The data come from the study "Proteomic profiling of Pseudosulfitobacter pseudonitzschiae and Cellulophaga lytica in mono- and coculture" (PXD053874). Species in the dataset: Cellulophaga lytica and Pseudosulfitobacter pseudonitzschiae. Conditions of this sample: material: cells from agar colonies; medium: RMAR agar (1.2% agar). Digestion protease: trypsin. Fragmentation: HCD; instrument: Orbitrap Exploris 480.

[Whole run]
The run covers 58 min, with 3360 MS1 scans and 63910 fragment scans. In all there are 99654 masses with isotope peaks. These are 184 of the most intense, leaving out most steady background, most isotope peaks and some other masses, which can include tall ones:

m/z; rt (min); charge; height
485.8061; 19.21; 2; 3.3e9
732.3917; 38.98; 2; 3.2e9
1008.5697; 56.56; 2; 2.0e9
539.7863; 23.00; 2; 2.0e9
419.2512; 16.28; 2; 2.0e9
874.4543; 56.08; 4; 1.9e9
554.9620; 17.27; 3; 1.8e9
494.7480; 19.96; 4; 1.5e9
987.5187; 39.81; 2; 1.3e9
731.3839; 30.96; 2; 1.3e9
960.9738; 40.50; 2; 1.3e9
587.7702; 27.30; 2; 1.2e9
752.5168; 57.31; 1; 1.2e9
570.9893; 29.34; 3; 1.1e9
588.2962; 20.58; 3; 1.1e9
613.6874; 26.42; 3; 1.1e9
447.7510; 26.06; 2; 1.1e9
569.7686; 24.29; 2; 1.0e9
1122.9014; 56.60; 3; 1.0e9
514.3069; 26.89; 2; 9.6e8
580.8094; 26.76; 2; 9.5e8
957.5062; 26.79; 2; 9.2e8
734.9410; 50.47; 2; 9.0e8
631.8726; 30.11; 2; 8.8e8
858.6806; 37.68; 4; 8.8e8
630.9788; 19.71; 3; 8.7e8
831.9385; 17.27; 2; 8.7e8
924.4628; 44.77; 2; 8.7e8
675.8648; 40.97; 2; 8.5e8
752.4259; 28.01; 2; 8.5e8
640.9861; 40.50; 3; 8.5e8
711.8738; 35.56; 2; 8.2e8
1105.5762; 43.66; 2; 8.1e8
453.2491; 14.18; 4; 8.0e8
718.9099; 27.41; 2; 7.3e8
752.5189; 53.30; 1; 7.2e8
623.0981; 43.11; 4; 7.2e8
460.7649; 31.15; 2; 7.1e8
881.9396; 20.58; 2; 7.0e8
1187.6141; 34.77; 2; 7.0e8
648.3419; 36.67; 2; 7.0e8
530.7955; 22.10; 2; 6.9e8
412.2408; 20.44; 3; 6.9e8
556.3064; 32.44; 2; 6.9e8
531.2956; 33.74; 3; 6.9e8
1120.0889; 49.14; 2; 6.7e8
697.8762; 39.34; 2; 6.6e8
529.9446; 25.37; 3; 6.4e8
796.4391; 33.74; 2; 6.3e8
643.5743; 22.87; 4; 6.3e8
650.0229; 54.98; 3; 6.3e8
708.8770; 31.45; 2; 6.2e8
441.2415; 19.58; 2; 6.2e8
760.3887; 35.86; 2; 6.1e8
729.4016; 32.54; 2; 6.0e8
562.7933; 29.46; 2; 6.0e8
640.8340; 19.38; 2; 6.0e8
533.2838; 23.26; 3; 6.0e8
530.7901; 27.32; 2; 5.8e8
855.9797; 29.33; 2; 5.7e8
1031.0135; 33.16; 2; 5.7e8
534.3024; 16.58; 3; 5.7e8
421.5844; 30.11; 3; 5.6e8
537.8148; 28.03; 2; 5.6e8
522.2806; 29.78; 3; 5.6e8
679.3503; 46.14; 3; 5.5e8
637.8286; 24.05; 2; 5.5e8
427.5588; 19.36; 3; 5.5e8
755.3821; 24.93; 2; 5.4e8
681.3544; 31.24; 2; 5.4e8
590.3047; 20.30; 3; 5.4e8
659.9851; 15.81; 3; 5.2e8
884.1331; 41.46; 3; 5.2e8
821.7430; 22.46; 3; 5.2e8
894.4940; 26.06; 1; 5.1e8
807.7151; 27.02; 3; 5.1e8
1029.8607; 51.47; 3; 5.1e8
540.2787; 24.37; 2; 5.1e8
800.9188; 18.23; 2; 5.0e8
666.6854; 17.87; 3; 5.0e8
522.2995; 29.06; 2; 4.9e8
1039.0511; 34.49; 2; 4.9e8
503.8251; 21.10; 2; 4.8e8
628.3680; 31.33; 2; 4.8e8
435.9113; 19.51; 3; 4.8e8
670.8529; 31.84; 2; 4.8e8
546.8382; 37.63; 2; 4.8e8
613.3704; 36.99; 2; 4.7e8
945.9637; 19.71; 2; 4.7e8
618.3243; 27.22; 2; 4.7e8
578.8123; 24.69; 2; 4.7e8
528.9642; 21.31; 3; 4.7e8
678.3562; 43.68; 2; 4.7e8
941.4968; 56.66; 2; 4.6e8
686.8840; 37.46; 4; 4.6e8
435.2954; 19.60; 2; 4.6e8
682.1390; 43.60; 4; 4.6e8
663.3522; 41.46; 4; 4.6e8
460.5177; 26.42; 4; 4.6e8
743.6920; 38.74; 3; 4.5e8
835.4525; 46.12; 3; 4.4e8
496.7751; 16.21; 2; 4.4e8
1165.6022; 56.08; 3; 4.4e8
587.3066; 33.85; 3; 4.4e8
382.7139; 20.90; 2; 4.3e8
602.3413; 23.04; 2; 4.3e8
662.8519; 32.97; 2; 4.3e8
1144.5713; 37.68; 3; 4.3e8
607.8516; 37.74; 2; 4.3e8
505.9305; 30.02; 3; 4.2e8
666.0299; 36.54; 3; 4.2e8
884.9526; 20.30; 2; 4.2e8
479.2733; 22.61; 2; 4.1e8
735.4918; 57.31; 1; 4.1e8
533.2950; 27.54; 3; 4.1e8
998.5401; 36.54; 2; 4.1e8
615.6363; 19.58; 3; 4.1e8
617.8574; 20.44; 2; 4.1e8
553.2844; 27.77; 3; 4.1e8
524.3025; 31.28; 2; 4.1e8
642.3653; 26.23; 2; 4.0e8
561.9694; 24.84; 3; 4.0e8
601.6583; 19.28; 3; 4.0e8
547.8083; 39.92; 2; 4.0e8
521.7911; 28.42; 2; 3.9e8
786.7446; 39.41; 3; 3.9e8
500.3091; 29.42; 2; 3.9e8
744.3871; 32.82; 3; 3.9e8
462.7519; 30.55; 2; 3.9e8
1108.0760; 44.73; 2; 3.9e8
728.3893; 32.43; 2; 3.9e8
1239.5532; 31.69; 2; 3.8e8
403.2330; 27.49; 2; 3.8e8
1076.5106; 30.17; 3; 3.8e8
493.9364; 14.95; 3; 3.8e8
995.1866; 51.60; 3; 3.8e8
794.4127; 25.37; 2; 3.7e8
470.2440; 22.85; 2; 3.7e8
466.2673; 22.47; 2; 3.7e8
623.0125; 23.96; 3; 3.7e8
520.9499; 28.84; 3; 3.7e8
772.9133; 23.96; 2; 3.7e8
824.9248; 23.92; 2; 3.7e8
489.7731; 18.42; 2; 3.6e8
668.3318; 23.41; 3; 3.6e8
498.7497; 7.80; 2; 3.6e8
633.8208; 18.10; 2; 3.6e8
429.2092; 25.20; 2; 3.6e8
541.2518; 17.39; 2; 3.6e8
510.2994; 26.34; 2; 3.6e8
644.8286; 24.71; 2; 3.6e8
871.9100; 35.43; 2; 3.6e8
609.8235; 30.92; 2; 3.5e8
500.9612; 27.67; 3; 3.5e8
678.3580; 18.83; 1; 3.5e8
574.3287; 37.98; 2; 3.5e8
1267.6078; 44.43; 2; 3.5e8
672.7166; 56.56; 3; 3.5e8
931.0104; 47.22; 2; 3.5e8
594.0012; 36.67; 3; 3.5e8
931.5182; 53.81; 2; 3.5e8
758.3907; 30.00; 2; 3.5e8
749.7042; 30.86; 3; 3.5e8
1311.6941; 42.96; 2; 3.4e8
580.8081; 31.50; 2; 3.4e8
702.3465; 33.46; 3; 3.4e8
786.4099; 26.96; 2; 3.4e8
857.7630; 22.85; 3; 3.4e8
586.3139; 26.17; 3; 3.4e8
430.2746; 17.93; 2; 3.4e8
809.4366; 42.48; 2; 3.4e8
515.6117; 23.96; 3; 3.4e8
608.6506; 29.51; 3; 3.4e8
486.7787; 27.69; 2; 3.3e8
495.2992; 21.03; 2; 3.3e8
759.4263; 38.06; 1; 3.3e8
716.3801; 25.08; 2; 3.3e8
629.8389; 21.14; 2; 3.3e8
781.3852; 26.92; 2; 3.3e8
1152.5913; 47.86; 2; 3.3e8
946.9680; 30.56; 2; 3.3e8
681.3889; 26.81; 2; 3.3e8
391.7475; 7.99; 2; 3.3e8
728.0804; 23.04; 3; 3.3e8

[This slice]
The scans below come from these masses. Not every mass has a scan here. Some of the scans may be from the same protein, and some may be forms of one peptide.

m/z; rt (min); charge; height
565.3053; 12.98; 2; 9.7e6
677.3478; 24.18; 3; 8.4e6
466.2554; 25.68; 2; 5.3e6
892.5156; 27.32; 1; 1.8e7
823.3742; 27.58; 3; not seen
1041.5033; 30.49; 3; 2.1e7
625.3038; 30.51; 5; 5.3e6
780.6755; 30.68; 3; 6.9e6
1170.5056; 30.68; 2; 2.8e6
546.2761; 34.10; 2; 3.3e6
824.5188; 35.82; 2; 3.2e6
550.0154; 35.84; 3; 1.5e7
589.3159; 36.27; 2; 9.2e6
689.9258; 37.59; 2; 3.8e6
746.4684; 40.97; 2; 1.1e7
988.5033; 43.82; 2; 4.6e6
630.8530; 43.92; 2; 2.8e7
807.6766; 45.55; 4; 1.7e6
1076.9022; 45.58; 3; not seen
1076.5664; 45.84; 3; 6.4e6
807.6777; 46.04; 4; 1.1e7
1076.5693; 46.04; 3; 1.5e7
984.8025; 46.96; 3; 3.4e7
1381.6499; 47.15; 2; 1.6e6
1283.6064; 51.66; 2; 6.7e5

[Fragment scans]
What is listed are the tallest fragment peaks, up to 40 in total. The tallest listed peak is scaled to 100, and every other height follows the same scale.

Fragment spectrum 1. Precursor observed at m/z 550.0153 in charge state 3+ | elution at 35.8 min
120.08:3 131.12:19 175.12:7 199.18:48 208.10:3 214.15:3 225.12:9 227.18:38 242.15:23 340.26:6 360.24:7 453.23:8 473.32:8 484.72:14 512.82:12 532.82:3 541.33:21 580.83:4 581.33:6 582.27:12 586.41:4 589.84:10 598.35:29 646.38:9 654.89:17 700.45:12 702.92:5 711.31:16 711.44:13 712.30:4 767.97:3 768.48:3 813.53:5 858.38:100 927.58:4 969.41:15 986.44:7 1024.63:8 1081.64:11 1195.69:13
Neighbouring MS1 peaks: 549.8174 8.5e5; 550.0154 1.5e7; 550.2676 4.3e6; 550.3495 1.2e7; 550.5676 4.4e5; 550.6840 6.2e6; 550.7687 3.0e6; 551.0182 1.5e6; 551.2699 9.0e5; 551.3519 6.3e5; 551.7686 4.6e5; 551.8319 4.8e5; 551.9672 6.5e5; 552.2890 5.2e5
Peak assignments: 175.12 is y_1; 199.18 is a_2; 227.18 is b_2; 340.26 is b_3; 360.24 is y_3; 473.32 is y_4; 512.82 is y_9^2; 532.82 is y_10-NH3^2; 541.33 is y_10^2; 586.41 is y_5; 589.84 is y_11-NH3^2; 598.35 is y_11^2; 646.38 is y_12-NH3^2; 654.89 is y_12^2; 700.45 is y_6; 702.92 is y_13-NH3^2; 711.44 is y_13^2; 767.97 is y_14^2; 768.48 is y_14^2 iso1; 813.53 is y_7; 927.58 is y_8; 1024.63 is y_9; 1081.64 is y_10; 1195.69 is y_11
Possible sequences:
- ILIINGPNLNLLGKR 0.99
From: 3-dehydroquinate dehydratase (aroQ, F0RGK6)
Probable second peptide in the scan: LQFEEMFR, charge 2, m/z 550.27; its peaks: 242.15 is b_2; 453.23 is y_3; 582.27 is y_4; 711.31 is y_5; 858.38 is y_6; 986.44 is y_7

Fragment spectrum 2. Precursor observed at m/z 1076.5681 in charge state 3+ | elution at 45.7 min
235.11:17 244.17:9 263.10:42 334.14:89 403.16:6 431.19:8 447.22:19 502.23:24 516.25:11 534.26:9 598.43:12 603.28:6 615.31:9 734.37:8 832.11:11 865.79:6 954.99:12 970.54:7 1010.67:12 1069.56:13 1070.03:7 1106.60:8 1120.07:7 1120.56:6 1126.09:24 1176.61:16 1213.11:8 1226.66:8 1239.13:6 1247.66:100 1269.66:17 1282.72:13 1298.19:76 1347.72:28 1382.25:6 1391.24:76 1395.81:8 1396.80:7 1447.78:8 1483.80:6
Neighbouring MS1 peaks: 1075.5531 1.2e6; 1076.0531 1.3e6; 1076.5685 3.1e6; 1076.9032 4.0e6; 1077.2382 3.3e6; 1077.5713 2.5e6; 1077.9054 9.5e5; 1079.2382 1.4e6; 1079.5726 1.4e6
Peak assignments: 235.11 is a_2; 244.17 is y_2; 263.10 is b_2; 334.14 is b_3; 447.22 is b_4; 516.25 is b_5-H2O; 534.26 is b_5; 598.43 is y_5; 615.31 is b_6-H2O; 734.37 is b_7; 1010.67 is y_9; 1106.60 is y_20^2; 1247.66 is y_23^2; 1298.19 is y_24^2; 1347.72 is y_25^2; 1382.25 is y_26-H2O^2; 1391.24 is y_26^2; 1447.78 is y_27^2
Possible sequences:
- DFAISVTPNASTESNPDRVTDAILDKLLPK 0.90
From: DUF1800 domain-containing protein (Celly_1735, F0RBD7)

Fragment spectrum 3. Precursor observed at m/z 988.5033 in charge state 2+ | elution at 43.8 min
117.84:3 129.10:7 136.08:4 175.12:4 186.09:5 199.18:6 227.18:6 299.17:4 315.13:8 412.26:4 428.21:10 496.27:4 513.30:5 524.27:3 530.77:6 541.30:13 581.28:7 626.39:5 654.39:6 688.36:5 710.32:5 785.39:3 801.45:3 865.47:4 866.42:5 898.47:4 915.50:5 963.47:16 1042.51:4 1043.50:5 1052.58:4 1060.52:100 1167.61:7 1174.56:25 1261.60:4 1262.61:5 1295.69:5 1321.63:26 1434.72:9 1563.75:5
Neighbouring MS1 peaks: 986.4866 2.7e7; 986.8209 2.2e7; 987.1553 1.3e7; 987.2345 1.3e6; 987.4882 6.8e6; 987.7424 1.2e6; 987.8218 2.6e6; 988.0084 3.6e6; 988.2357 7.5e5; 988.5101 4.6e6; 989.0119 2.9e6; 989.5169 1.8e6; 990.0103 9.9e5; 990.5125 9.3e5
Peak assignments: 136.08 is immonium Y; 175.12 is y_1; 186.09 is internal GQ; 199.18 is a_2; 227.18 is b_2; 299.17 is internal LGQ; 315.13 is internal GQE; 412.26 is b_4; 428.21 is internal LGQE; 513.30 is a_5; 530.77 is y_9^2; 541.30 is b_5; 581.28 is y_4; 626.39 is a_6; 654.39 is b_6; 710.32 is y_5; 801.45 is b_7; 866.42 is y_7; 898.47 is b_8-NH3; 915.50 is b_8; 963.47 is y_8; 1042.51 is y_9-H2O; 1043.50 is y_9-NH3; 1060.52 is y_9; 1174.56 is y_10; 1321.63 is y_11; 1434.72 is y_12; 1563.75 is y_13
Possible sequences:
- LLGQEIFNPPGVEGWYR selected as M+1 0.90
From: DUF1800 domain-containing protein (Celly_1735, F0RBD7)

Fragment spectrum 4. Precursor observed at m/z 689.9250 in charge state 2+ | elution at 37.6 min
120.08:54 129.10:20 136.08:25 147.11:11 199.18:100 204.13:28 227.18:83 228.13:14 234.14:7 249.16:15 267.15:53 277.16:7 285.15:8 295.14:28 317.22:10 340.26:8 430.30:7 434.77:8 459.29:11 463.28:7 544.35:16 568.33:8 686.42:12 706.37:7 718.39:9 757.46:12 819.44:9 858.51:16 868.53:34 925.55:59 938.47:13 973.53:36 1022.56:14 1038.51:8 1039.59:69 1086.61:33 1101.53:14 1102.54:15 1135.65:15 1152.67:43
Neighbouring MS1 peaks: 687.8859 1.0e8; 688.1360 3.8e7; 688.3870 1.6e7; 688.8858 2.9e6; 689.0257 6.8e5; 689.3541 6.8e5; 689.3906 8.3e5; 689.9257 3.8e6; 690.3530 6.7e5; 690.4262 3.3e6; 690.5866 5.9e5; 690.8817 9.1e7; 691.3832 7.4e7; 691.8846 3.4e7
Against scan 1, the neutral mass is about 269.19 Da lighter. Shared peaks include that scan's b_2 and b_3. Moved by the same mass: scan 1's y_4 to 204.13 (y_2 here), y_5 to 317.22 (y_3 here), y_7 to 544.35 (y_5 here).
Peak assignments: 129.10 is y_1-H2O; 147.11 is y_1; 199.18 is a_2; 204.13 is y_2; 227.18 is b_2; 228.13 is internal IN; 285.15 is internal ING; 317.22 is y_3; 340.26 is b_3; 430.30 is y_4; 434.77 is y_8^2; 463.28 is y_9^2; 544.35 is y_5; 568.33 is y_11-NH3^2; 868.53 is y_8; 925.55 is y_9; 1022.56 is y_10-NH3; 1039.59 is y_10; 1135.65 is y_11-NH3; 1152.67 is y_11
Possible sequences:
- LIINGPNLNLLGK 0.99
From: 3-dehydroquinate dehydratase (aroQ, F0RGK6)

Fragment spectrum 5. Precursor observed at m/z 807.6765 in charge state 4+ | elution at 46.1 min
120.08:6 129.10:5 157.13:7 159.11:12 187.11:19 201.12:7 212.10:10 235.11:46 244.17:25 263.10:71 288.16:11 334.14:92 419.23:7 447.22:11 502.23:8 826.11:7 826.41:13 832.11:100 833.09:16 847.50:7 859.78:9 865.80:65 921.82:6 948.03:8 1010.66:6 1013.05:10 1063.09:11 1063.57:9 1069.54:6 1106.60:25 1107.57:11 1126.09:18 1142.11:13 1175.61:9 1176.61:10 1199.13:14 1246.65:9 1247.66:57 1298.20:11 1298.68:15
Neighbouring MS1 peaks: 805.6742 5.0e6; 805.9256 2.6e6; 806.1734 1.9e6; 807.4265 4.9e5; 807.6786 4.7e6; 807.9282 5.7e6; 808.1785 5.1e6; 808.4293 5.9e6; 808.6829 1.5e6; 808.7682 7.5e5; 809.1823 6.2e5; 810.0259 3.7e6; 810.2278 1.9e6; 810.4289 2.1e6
Same neutral mass as scan 2, in a different charge state and at about the same time. Shared peaks include scan 2's b_2, b_3, b_4, y_2, y_9, y_20^2, y_23^2 and y_24^2.
Peak assignments: 120.08 is immonium F; 129.10 is y_1-H2O; 159.11 is internal SV-CO; 187.11 is internal SV; 201.12 is internal IS; 212.10 is internal PN; 235.11 is a_2; 244.17 is y_2; 263.10 is b_2; 288.16 is internal SVT; 334.14 is b_3; 419.23 is a_4; 447.22 is b_4; 832.11 is y_23^3; 847.50 is y_15^2; 865.80 is y_24^3; 948.03 is y_17^2; 1010.66 is y_9; 1063.09 is y_19^2; 1106.60 is y_20^2; 1142.11 is y_21^2; 1199.13 is y_22^2; 1247.66 is y_23^2; 1298.20 is y_24^2
Possible sequences:
- DFAISVTPNASTESNPDRVTDAILDKLLPK 0.90
From: DUF1800 domain-containing protein (Celly_1735, F0RBD7)

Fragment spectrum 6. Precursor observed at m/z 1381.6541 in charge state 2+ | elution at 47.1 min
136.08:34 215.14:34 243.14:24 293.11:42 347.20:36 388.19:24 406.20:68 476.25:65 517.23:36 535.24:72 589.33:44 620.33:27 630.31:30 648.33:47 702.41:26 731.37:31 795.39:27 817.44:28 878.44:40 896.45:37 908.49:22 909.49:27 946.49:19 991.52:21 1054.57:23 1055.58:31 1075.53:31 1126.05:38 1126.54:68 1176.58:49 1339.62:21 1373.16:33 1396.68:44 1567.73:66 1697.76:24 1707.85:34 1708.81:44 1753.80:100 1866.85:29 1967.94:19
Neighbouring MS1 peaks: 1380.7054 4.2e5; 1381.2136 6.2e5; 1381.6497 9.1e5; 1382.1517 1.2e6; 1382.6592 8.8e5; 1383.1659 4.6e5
Peak assignments: 136.08 is immonium Y; 215.14 is a_2; 243.14 is b_2; 293.11 is internal YE; 347.20 is y_3; 388.19 is b_3-H2O; 406.20 is b_3; 476.25 is y_4; 517.23 is b_4-H2O; 535.24 is b_4; 589.33 is y_5; 620.33 is a_5; 630.31 is b_5-H2O; 648.33 is b_5; 702.41 is y_6; 795.39 is b_6; 817.44 is y_7; 878.44 is b_7-H2O; 896.45 is b_7; 946.49 is y_8; 991.52 is b_8-H2O; 1075.53 is y_9; 1176.58 is y_10; 1339.62 is y_11; 1373.16 is parent-NH3^2; 1396.68 is y_12; 1567.73 is y_14; 1753.80 is y_16; 1866.85 is y_17; 1967.94 is y_18
Possible sequences:
- ELYELFTLGEGNGYTEEDIIETAR 0.99
From: DUF1800 domain-containing protein (Celly_1735, F0RBD7)

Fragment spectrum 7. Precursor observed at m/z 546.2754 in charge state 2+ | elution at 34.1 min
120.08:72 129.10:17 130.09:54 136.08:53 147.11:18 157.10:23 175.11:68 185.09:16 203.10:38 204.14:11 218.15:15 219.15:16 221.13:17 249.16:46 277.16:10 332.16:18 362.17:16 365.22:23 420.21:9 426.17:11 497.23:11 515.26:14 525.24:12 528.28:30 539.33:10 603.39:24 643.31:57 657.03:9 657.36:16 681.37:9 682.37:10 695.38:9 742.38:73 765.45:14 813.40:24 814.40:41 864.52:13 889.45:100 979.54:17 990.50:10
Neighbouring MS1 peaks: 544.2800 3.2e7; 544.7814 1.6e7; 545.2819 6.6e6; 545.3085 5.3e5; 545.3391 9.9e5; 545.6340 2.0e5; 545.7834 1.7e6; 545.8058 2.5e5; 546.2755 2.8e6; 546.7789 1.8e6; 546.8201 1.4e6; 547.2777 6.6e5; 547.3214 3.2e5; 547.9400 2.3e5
Peak assignments: 120.08 is immonium F; 129.10 is y_1-H2O; 130.09 is y_1-NH3; 136.08 is immonium Y; 147.11 is y_1; 175.11 is a_2; 185.09 is b_2-H2O; 203.10 is b_2; 218.15 is y_2; 332.16 is b_3-H2O; 362.17 is internal FVD; 365.22 is y_3; 426.17 is internal DYF; 525.24 is internal FVDY; 528.28 is y_4; 643.31 is y_5; 742.38 is y_6; 889.45 is y_7; 990.50 is y_8
Possible sequences:
- TTFVDYFAK 0.99
From: 3-dehydroquinate dehydratase (aroQ, F0RGK6)

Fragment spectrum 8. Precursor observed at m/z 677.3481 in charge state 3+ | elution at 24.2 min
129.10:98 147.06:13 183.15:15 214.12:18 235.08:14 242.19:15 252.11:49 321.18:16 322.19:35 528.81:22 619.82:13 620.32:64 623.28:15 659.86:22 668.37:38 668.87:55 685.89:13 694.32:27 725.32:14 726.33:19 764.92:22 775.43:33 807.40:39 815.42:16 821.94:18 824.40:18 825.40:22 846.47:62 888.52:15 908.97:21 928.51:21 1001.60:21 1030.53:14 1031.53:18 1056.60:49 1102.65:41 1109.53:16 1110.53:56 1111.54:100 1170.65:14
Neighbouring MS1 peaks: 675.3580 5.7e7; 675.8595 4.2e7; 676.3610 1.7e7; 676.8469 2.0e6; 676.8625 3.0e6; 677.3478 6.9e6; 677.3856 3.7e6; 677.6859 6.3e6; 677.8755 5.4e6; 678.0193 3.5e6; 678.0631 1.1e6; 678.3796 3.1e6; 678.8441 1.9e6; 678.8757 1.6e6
Peak assignments: 129.10 is y_1-H2O; 214.12 is b_2; 528.81 is y_10^2; 685.89 is y_13^2; 764.92 is y_15^2; 775.43 is y_7; 821.94 is y_16^2; 846.47 is y_8; 908.97 is y_17^2; 1056.60 is y_10; 1170.65 is y_11
Possible sequences:
- VNC[+71.0371]NSASLNPIAGSLDKQK 0.90
From: DUF1800 domain-containing protein (Celly_1735, F0RBD7)

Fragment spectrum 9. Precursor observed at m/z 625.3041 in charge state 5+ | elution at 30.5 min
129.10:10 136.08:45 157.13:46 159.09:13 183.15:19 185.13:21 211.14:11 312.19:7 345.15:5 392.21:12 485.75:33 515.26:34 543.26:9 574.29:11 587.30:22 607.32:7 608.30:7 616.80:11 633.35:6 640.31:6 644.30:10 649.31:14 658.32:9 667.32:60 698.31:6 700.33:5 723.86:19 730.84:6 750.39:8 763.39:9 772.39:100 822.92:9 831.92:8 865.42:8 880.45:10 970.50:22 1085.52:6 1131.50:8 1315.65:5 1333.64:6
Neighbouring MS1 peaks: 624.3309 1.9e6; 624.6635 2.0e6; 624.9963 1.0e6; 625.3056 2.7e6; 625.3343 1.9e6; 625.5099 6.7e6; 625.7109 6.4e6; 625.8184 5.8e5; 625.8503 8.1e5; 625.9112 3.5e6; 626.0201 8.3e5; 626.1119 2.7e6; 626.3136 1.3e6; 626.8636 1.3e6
Peak assignments: 129.10 is y_1-H2O; 136.08 is immonium Y; 157.13 is a_2; 159.09 is immonium W; 183.15 is internal PI-CO; 185.13 is b_2; 211.14 is internal PI; 312.19 is internal TPI; 345.15 is internal TGW; 392.21 is y_4; 515.26 is y_14^3; 543.26 is y_10^2; 574.29 is internal PITFD; 616.80 is y_11^2; 644.30 is y_6; 649.31 is b_12-H2O^2; 658.32 is b_12^2; 667.32 is y_12^2; 723.86 is y_13^2; 730.84 is b_13-H2O^2; 763.39 is y_14-H2O^2; 772.39 is y_7; 822.92 is y_15^2; 865.42 is y_23^3; 1085.52 is y_10; 1333.64 is y_12
Possible sequences:
- ALTGWVERGEESYTPITFDPTKHDTGSK 0.90
From: DUF1800 domain-containing protein (Celly_1735, F0RBD7)

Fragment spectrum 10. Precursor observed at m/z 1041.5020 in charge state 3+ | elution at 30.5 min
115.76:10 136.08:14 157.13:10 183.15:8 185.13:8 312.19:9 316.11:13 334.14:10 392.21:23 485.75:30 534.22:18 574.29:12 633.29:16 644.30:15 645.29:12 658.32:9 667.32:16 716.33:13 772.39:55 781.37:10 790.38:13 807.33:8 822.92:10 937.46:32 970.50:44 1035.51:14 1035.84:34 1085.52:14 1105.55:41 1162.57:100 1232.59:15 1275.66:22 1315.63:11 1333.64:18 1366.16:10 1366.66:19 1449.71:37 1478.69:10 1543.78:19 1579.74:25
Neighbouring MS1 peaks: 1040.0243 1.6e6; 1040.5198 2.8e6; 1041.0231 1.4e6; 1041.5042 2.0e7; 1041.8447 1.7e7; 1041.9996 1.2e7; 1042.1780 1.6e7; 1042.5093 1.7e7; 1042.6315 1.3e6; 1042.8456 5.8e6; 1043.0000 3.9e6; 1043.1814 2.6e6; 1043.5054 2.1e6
The same neutral mass as scan 9, in a different charge state and at about the same time. The peaks in common include scan 9's b_12^2, y_4, y_6, y_7, y_10, y_12, y_12^2 and y_15^2.
Peak assignments: 136.08 is immonium Y; 157.13 is a_2; 185.13 is b_2; 312.19 is internal TPI; 316.11 is internal GEE; 392.21 is y_4; 574.29 is internal PITFD; 644.30 is y_6; 658.32 is b_12^2; 667.32 is y_12^2; 772.39 is y_7; 781.37 is b_14-H2O^2; 790.38 is b_14^2; 822.92 is y_15^2; 1035.51 is parent-H2O^3; 1035.84 is parent-NH3^3; 1085.52 is y_10; 1232.59 is y_11; 1315.63 is b_12; 1333.64 is y_12; 1366.16 is b_24^2; 1366.66 is b_24^2 iso1; 1478.69 is b_13; 1543.78 is y_14; 1579.74 is b_14
Possible sequences:
- ALTGWVERGEESYTPITFDPTKHDTGSK 0.90
From: DUF1800 domain-containing protein (Celly_1735, F0RBD7)

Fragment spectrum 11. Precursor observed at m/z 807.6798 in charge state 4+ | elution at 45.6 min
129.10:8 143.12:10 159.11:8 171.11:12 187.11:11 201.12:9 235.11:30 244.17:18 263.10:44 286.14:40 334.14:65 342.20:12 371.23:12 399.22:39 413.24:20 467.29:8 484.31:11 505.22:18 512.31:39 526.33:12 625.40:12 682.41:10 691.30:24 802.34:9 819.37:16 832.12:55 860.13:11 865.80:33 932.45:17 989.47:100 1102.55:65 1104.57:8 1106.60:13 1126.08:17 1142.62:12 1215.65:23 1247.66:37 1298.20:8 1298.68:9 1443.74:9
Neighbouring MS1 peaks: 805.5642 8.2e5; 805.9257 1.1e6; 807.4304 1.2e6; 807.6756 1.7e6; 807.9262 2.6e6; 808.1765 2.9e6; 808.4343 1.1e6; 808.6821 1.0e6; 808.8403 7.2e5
Same neutral mass as scan 2, at another charge and at about the same time. The peaks in common include scan 2's b_2, b_3, y_2, y_20^2, y_23^2 and y_24^2.
Peak assignments: 129.10 is y_1-H2O; 235.11 is a_2; 244.17 is y_2; 263.10 is b_2; 334.14 is b_3; 342.20 is internal ILD; 371.23 is internal AISV; 413.24 is internal DAIL; 832.12 is y_23^3; 865.80 is y_24^3; 1106.60 is y_20^2; 1247.66 is y_23^2; 1298.20 is y_24^2
Possible sequences:
- DFAISVTPNASTESNPDRVTDAILDKLLPK 0.60
From: DUF1800 domain-containing protein (Celly_1735, F0RBD7), if the peptide is right

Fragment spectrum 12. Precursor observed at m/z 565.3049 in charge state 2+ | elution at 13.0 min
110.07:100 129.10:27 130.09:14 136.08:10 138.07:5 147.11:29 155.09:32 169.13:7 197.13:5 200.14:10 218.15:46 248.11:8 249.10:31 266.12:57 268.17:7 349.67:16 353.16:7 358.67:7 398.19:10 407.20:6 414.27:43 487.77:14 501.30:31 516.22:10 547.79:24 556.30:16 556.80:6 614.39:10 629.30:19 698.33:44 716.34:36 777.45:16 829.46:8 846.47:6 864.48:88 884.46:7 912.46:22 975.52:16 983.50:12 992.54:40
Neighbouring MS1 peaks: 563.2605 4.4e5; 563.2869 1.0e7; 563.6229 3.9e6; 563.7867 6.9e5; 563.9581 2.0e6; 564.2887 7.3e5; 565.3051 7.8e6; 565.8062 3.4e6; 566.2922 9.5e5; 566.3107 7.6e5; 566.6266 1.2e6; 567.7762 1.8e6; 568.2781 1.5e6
Peak assignments: 110.07 is immonium H; 129.10 is y_1-H2O; 130.09 is y_1-NH3; 136.08 is immonium Y; 147.11 is y_1; 169.13 is internal PV-CO; 197.13 is internal PV; 200.14 is y_2-H2O; 218.15 is y_2; 248.11 is b_2-H2O; 249.10 is b_2-NH3; 266.12 is b_2; 268.17 is internal PVA; 349.67 is b_6-H2O^2; 353.16 is b_3; 358.67 is b_6^2; 398.19 is b_7-H2O^2; 407.20 is b_7^2; 414.27 is y_4; 487.77 is y_9-H2O^2; 501.30 is y_5; 516.22 is b_4; 556.30 is parent-H2O^2; 556.80 is parent-NH3^2; 614.39 is y_6; 629.30 is b_5; 698.33 is b_6-H2O; 716.34 is b_6; 777.45 is y_7; 846.47 is y_8-H2O; 864.48 is y_8; 884.46 is a_8; 912.46 is b_8; 975.52 is y_9-NH3; 983.50 is b_9; 992.54 is y_9
Possible sequences:
- HQSYISPVAK 0.99
From: 3-dehydroquinate dehydratase (aroQ, F0RGK6)

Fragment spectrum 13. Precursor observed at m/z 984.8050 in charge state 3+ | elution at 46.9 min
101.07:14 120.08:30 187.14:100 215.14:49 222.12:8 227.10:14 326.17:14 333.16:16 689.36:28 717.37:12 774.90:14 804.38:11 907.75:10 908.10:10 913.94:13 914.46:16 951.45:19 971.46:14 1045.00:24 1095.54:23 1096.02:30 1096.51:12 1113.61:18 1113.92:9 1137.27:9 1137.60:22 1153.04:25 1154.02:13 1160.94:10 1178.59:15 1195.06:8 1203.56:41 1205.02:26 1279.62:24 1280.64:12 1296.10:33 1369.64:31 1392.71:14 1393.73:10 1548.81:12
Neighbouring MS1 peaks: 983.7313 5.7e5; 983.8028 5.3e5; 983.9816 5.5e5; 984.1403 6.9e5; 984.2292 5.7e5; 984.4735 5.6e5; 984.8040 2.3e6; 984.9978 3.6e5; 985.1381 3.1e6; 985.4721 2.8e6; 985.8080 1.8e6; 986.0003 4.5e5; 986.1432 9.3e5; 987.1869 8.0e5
Peak assignments: 101.07 is immonium Q; 120.08 is immonium F; 187.14 is a_2; 215.14 is b_2; 333.16 is internal FGQ; 689.36 is y_5; 774.90 is y_13^2; 804.38 is y_6; 913.94 is y_15^2; 951.45 is y_7; 971.46 is y_16^2; 1045.00 is y_17^2; 1095.54 is y_18^2; 1153.04 is y_19^2; 1178.59 is y_9; 1195.06 is y_20-NH3^2; 1203.56 is y_20^2; 1279.62 is y_10; 1296.10 is y_22^2; 1369.64 is y_23^2; 1392.71 is y_11; 1548.81 is y_13
Possible sequences:
- TIFGQTDTFDYDGVITNLFDQREEK 0.99
From: DUF1800 domain-containing protein (Celly_1735, F0RBD7)

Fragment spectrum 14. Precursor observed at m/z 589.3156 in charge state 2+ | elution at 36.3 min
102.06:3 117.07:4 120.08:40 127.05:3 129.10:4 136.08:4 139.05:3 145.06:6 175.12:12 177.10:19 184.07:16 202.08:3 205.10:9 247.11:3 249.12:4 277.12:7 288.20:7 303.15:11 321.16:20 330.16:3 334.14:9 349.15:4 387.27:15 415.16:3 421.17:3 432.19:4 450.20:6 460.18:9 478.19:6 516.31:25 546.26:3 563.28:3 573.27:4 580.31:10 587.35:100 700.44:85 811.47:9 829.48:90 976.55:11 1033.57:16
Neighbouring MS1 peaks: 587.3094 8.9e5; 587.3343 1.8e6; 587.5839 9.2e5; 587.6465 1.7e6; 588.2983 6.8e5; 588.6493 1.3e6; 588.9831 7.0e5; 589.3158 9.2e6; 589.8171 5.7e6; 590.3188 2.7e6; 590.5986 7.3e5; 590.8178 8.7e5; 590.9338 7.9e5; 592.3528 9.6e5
Peak assignments: 102.06 is immonium E; 117.07 is a_2; 120.08 is immonium F; 127.05 is b_2-H2O; 145.06 is b_2; 175.12 is y_1; 177.10 is internal GF-CO; 184.07 is b_3-H2O; 202.08 is b_3; 205.10 is internal GF; 249.12 is internal FE-CO; 277.12 is internal FE; 288.20 is y_2; 321.16 is a_4; 334.14 is internal GFE; 349.15 is b_4; 387.27 is y_3; 421.17 is internal SGFE; 450.20 is a_5; 460.18 is b_5-H2O; 478.19 is b_5; 516.31 is y_4; 573.27 is b_6-H2O; 580.31 is parent-H2O^2; 587.35 is y_5; 700.44 is y_6; 811.47 is y_7-H2O; 829.48 is y_7; 976.55 is y_8; 1033.57 is y_9
Possible sequences:
- GSGFEIAEVLR 0.99
From: DUF1800 domain-containing protein (Celly_1735, F0RBD7)

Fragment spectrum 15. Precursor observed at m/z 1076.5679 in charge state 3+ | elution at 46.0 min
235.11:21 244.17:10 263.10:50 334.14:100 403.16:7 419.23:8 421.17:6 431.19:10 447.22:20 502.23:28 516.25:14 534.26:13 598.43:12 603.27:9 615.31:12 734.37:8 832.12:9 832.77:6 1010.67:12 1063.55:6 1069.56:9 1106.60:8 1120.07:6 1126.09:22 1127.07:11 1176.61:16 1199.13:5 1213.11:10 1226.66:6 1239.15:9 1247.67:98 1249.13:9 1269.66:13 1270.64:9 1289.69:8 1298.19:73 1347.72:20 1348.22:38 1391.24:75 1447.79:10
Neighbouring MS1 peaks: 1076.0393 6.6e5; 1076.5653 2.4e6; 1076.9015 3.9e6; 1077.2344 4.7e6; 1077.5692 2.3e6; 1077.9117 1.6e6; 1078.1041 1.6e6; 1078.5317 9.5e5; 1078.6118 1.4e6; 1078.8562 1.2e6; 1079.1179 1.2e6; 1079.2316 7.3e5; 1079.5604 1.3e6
Same precursor as scan 2 and at about the same time. The peaks in common include scan 2's y_5, y_9, y_20^2, y_23^2, y_24^2, y_25^2, y_26^2 and y_27^2.
Peak assignments: 235.11 is a_2; 244.17 is y_2; 263.10 is b_2; 334.14 is b_3; 419.23 is a_4; 447.22 is b_4; 516.25 is b_5-H2O; 534.26 is b_5; 598.43 is y_5; 615.31 is b_6-H2O; 734.37 is b_7; 1010.67 is y_9; 1106.60 is y_20^2; 1199.13 is y_22^2; 1239.15 is y_23-NH3^2; 1247.67 is y_23^2; 1249.13 is b_24-H2O^2; 1289.69 is y_24-NH3^2; 1298.19 is y_24^2; 1347.72 is y_25^2; 1348.22 is y_25^2 iso1; 1391.24 is y_26^2; 1447.79 is y_27^2
Possible sequences:
- DFAISVTPNASTESNPDRVTDAILDKLLPK 0.90
From: DUF1800 domain-containing protein (Celly_1735, F0RBD7)

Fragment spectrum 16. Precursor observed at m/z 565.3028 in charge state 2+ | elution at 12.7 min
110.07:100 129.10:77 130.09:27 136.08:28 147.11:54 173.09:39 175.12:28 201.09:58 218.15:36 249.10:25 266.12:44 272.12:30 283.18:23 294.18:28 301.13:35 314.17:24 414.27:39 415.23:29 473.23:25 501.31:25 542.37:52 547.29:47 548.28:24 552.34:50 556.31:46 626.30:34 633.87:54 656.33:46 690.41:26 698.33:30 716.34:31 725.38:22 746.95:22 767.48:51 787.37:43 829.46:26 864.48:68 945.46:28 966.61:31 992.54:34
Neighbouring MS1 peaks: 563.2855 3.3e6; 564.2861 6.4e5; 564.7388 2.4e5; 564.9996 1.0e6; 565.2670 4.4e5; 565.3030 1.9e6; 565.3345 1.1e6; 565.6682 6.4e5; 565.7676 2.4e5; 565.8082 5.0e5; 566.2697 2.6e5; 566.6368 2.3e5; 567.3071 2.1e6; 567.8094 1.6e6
Same precursor as scan 12 and at about the same time. Recurring here: scan 12's b_2, b_6, y_1, y_2, y_4, y_5, y_8 and y_9.
Peak assignments: 110.07 is immonium H; 129.10 is y_1-H2O; 130.09 is y_1-NH3; 136.08 is immonium Y; 147.11 is y_1; 218.15 is y_2; 249.10 is b_2-NH3; 266.12 is b_2; 414.27 is y_4; 501.31 is y_5; 556.31 is parent-H2O^2; 698.33 is b_6-H2O; 716.34 is b_6; 864.48 is y_8; 992.54 is y_9
Possible sequences:
- HQSYISPVAK 0.99
From: 3-dehydroquinate dehydratase (aroQ, F0RGK6)
Probable second peptide in the scan: EALIYHAKPQPGKIK, charge 3, m/z 565.00; its peaks: 201.09 is b_2; 314.17 is b_3; 542.37 is y_5; 767.48 is y_7; 966.61 is y_9

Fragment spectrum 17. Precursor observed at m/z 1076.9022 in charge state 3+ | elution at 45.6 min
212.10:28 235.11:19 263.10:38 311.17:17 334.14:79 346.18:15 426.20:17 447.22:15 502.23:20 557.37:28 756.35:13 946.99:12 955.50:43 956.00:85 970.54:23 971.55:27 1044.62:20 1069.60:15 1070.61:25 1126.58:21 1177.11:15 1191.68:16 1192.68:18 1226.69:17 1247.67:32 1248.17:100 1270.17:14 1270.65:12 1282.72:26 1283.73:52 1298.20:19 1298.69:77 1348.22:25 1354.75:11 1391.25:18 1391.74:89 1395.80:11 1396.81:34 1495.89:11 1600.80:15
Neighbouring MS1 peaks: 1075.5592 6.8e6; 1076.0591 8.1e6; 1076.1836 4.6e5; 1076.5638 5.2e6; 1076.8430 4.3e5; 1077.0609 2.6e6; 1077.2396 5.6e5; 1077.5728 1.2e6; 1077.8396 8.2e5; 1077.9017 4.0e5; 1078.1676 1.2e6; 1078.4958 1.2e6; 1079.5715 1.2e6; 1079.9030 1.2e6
Peak assignments: 235.11 is a_2; 263.10 is b_2; 334.14 is b_3; 447.22 is b_4; 1248.17 is y_23^2; 1298.69 is y_24^2; 1348.22 is y_25^2; 1391.74 is y_26^2
Possible sequences:
- DFAISVTPN[Deamidated]ASTESNPDRVTDAILDKLLPK 0.30
- DFAISVTPNASTESN[Deamidated]PDRVTDAILDKLLPK 0.10
- DFAISVTPNASTESNPDRVTDAILDKLLPK selected as M+1 0.05
From: DUF1800 domain-containing protein (Celly_1735, F0RBD7), if the peptide is right

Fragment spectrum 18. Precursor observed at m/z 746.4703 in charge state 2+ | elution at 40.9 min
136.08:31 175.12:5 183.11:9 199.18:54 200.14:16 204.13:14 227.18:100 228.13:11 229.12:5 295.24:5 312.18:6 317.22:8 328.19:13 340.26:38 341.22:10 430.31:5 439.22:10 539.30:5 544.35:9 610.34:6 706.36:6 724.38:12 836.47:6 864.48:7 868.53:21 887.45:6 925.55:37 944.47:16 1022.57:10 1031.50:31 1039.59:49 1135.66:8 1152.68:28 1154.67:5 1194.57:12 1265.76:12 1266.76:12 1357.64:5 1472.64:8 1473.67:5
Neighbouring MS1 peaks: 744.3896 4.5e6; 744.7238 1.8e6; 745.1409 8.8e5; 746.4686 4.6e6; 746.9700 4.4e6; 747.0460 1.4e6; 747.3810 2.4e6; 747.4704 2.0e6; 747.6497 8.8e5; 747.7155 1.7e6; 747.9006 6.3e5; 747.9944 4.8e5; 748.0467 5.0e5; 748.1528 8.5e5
Compared with scan 4, this peptide measures about 113.09 Da heavier. The peaks in common include scan 4's y_2, y_3, y_4, y_5, y_8, y_9, y_10 and y_11.
Peak assignments: 199.18 is a_2; 204.13 is y_2; 227.18 is b_2; 317.22 is y_3; 340.26 is b_3; 430.31 is y_4; 544.35 is y_5; 868.53 is y_8; 925.55 is y_9; 1022.57 is y_10-NH3; 1039.59 is y_10; 1135.66 is y_11-NH3; 1152.68 is y_11; 1265.76 is y_12; 1266.76 is y_12 iso1
Possible sequences:
- ILIINGPNLNLLGK 0.99
From: 3-dehydroquinate dehydratase (aroQ, F0RGK6)
Probable second peptide in the scan: QVLDVIVDYYSGYNANIHR, charge 3, m/z 747.05; its peaks: 175.12 is y_1; 228.13 is b_2; 312.18 is y_2; 341.22 is b_3; 539.30 is y_4; 610.34 is y_5; 724.38 is y_6; 887.45 is y_7; 944.47 is y_8; 1031.50 is y_9; 1194.57 is y_10; 1357.64 is y_11

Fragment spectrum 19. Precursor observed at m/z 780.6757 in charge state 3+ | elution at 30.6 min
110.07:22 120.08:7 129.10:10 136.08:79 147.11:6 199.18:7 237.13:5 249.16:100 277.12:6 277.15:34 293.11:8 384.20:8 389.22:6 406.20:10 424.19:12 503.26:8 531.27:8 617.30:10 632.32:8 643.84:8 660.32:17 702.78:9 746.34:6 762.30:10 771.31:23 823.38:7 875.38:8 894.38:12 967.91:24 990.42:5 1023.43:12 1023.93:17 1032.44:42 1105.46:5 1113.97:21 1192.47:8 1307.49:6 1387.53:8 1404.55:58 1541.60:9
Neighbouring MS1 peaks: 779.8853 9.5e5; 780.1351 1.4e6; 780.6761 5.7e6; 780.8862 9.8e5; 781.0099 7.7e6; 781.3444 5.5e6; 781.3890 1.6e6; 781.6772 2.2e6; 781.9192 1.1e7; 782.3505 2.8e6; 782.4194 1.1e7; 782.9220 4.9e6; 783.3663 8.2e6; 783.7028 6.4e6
Peak assignments: 110.07 is immonium H; 120.08 is immonium F; 129.10 is y_1-H2O; 136.08 is immonium Y; 147.11 is y_1; 237.13 is internal VH; 249.16 is a_2; 277.12 is internal EF; 277.15 is b_2; 293.11 is internal YE; 384.20 is internal FVH; 389.22 is y_4; 406.20 is b_3; 424.19 is internal EFF; 503.26 is y_5; 531.27 is internal FFVH; 617.30 is y_6; 702.78 is y_13^2; 746.34 is y_7; 762.30 is y_14-H2O^2; 771.31 is y_14^2; 875.38 is y_8; 894.38 is y_16^2; 967.91 is y_17^2; 990.42 is y_9; 1023.43 is y_18-H2O^2; 1023.93 is y_18-NH3^2; 1032.44 is y_18^2; 1105.46 is y_10; 1113.97 is y_19^2; 1192.47 is y_11; 1307.49 is y_12; 1387.53 is y_13-NH3; 1404.55 is y_13; 1541.60 is y_14
Possible sequences:
- LYEFFVHPDSDDEENNGNAK 0.99
From: DUF1800 domain-containing protein (Celly_1735, F0RBD7)

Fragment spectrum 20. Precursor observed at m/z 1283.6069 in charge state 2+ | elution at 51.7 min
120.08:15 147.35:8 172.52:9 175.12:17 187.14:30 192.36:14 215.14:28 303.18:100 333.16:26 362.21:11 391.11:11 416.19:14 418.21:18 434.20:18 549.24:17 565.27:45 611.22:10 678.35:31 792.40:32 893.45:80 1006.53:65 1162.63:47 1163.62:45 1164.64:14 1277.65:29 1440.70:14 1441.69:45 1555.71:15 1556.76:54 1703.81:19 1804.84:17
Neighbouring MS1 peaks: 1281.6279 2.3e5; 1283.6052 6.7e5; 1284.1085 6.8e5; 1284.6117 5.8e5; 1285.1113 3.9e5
Against scan 13, the neutral mass is about 386.19 Da lighter. Recurring here: that scan's b_2. Moved by the same mass: scan 13's y_7 to 565.27 (y_4 here), y_9 to 792.40 (y_6 here), y_11 to 1006.53 (y_8 here), y_13 to 1162.63 (y_10 here).
Peak assignments: 120.08 is immonium F; 175.12 is y_1; 187.14 is a_2; 215.14 is b_2; 303.18 is y_2; 333.16 is internal FGQ; 362.21 is b_3; 418.21 is y_3; 434.20 is internal FGQT; 565.27 is y_4; 678.35 is y_5; 792.40 is y_6; 893.45 is y_7; 1006.53 is y_8; 1162.63 is y_10; 1277.65 is y_11; 1440.70 is y_12; 1555.71 is y_13
Possible sequences:
- TIFGQTDTFDYDGVITNLFDQR 0.99
From: DUF1800 domain-containing protein (Celly_1735, F0RBD7)

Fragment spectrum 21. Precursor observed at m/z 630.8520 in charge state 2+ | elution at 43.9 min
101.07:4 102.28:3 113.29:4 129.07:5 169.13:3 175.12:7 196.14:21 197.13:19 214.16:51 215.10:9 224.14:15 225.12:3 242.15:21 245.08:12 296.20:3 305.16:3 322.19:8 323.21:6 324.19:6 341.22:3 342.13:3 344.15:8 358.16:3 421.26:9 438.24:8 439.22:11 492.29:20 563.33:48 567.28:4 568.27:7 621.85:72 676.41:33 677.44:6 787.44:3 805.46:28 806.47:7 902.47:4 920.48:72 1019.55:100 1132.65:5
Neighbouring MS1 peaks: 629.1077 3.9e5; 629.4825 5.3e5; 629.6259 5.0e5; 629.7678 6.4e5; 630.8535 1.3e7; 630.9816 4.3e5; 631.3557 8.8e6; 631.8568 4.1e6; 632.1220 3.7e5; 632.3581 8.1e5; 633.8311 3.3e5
Peak assignments: 101.07 is a_1; 175.12 is y_1; 214.16 is a_2; 215.10 is internal VD; 224.14 is b_2-H2O; 225.12 is b_2-NH3; 242.15 is b_2; 245.08 is internal DE; 305.16 is y_2-NH3; 322.19 is y_2; 323.21 is b_3-H2O; 324.19 is b_3-NH3; 341.22 is b_3; 344.15 is internal VDE; 358.16 is internal DEL; 421.26 is y_3; 438.24 is b_4-H2O; 439.22 is b_4-NH3; 492.29 is y_4; 563.33 is y_5; 567.28 is b_5-H2O; 568.27 is b_5-NH3; 621.85 is parent-H2O^2; 676.41 is y_6; 787.44 is y_7-H2O; 805.46 is y_7; 902.47 is y_8-H2O; 920.48 is y_8; 1019.55 is y_9; 1132.65 is y_10
Possible sequences:
- QIVDELAAVFR 0.99
From: DUF1800 domain-containing protein (Celly_1735, F0RBD7)

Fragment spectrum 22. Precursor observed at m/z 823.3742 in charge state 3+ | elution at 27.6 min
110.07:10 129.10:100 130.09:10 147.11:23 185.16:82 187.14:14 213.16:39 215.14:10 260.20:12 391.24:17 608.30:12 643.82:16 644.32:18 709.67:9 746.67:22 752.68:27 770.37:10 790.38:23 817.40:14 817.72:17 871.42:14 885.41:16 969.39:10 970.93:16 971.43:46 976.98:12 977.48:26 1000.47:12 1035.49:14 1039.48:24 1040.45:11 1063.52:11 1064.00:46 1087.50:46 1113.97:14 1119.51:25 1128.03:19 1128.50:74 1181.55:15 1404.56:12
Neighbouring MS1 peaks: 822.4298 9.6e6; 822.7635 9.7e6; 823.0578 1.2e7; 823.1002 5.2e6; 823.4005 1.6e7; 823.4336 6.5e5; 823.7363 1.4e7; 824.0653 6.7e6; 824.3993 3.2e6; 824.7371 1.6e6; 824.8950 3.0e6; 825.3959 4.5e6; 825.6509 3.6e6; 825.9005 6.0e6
Against scan 19, this peptide measures about 128.10 Da heavier. Recurring here: that scan's y_1, y_13 and y_19^2.
Peak assignments: 110.07 is immonium H; 129.10 is y_1-H2O; 130.09 is y_1-NH3; 147.11 is y_1; 1040.45 is b_17^2; 1113.97 is y_19^2; 1404.56 is y_13
Possible sequences:
- KLYEFFVHPDSDDEENNGNAK 0.60
From: DUF1800 domain-containing protein (Celly_1735, F0RBD7), if the peptide is right
Probable second peptide in the scan: VIEGKGDFGYDAKSETYTDMLK, charge 3, m/z 823.07; its peaks: 213.16 is b_2; 260.20 is y_2; 391.24 is y_3; 770.37 is y_6; 871.42 is y_7; 1000.47 is y_8; 1087.50 is y_9; 1181.55 is b_11

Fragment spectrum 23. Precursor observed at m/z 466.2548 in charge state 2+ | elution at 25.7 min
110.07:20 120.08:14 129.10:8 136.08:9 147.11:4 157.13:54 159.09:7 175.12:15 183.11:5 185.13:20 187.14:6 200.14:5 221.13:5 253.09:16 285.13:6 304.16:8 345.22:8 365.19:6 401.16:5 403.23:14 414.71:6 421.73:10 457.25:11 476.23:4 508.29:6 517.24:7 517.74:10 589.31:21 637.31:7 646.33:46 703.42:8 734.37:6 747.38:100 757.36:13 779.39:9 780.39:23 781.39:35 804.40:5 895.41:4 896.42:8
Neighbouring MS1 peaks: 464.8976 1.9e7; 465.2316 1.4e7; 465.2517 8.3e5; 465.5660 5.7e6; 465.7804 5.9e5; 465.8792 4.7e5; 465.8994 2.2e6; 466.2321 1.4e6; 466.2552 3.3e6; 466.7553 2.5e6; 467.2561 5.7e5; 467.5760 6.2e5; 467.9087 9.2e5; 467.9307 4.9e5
Peak assignments: 157.13 is a_2; 159.09 is immonium W; 175.12 is y_1; 185.13 is b_2; 304.16 is y_2; 365.19 is y_6-H2O^2; 403.23 is y_3; 421.73 is y_7-H2O^2; 457.25 is parent-H2O^2; 589.31 is y_4; 646.33 is y_5; 747.38 is y_6
Possible sequences:
- ALTGWVER 0.99
From: DUF1800 domain-containing protein (Celly_1735, F0RBD7)

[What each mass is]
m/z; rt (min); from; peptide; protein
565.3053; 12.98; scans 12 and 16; HQSYISPVAK; aroQ
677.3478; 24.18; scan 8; VNC[+71.0371]NSASLNPIAGSLDKQK; DUF1800 domain-containing protein (F0RBD7)
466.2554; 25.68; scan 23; ALTGWVER; DUF1800 domain-containing protein (F0RBD7)
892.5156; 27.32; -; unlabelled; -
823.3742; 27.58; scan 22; KLYEFFVHPDSDDEENNGNAK (uncertain); DUF1800 domain-containing protein (F0RBD7), if the peptide is right
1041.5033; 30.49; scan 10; ALTGWVERGEESYTPITFDPTKHDTGSK; DUF1800 domain-containing protein (F0RBD7)
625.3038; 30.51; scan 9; ALTGWVERGEESYTPITFDPTKHDTGSK; DUF1800 domain-containing protein (F0RBD7)
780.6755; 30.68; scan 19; LYEFFVHPDSDDEENNGNAK; DUF1800 domain-containing protein (F0RBD7)
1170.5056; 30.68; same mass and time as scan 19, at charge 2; LYEFFVHPDSDDEENNGNAK; DUF1800 domain-containing protein (F0RBD7)
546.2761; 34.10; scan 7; TTFVDYFAK; aroQ
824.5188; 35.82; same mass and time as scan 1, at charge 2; ILIINGPNLNLLGKR; aroQ
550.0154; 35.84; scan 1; ILIINGPNLNLLGKR; aroQ
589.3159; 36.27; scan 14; GSGFEIAEVLR; DUF1800 domain-containing protein (F0RBD7)
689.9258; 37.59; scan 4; LIINGPNLNLLGK; aroQ
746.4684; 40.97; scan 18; ILIINGPNLNLLGK; aroQ
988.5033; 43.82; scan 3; LLGQEIFNPPGVEGWYR selected as M+1; DUF1800 domain-containing protein (F0RBD7)
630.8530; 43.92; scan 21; QIVDELAAVFR; DUF1800 domain-containing protein (F0RBD7)
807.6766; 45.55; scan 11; DFAISVTPNASTESNPDRVTDAILDKLLPK (uncertain); DUF1800 domain-containing protein (F0RBD7), if the peptide is right
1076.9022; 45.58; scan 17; DFAISVTPN[Deamidated]ASTESNPDRVTDAILDKLLPK (only a guess); DUF1800 domain-containing protein (F0RBD7), if the peptide is right
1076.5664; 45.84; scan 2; DFAISVTPNASTESNPDRVTDAILDKLLPK; DUF1800 domain-containing protein (F0RBD7)
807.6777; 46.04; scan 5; DFAISVTPNASTESNPDRVTDAILDKLLPK; DUF1800 domain-containing protein (F0RBD7)
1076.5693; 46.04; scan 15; DFAISVTPNASTESNPDRVTDAILDKLLPK; DUF1800 domain-containing protein (F0RBD7)
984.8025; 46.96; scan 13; TIFGQTDTFDYDGVITNLFDQREEK; DUF1800 domain-containing protein (F0RBD7)
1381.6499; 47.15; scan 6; ELYELFTLGEGNGYTEEDIIETAR; DUF1800 domain-containing protein (F0RBD7)
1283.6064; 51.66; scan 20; TIFGQTDTFDYDGVITNLFDQR; DUF1800 domain-containing protein (F0RBD7)

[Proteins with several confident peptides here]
- Scans 1, 4, 7, 12, 16 and 18: 5 peptides of 3-dehydroquinate dehydratase (aroQ, F0RGK6). These scans cover residues 3-17, 25-33 and 109-118 of its 140 residues.
- Scans 2, 3, 5, 6, 8, 9, 10, 13, 14, 15, 19, 20, 21 and 23: 11 peptides of DUF1800 domain-containing protein (Celly_1735, F0RBD7). These scans cover residues 5-23, 183-259, 268-309, 359-375 and 409-438 of its 497 residues. Scans 11, 17 and 22 may belong here too.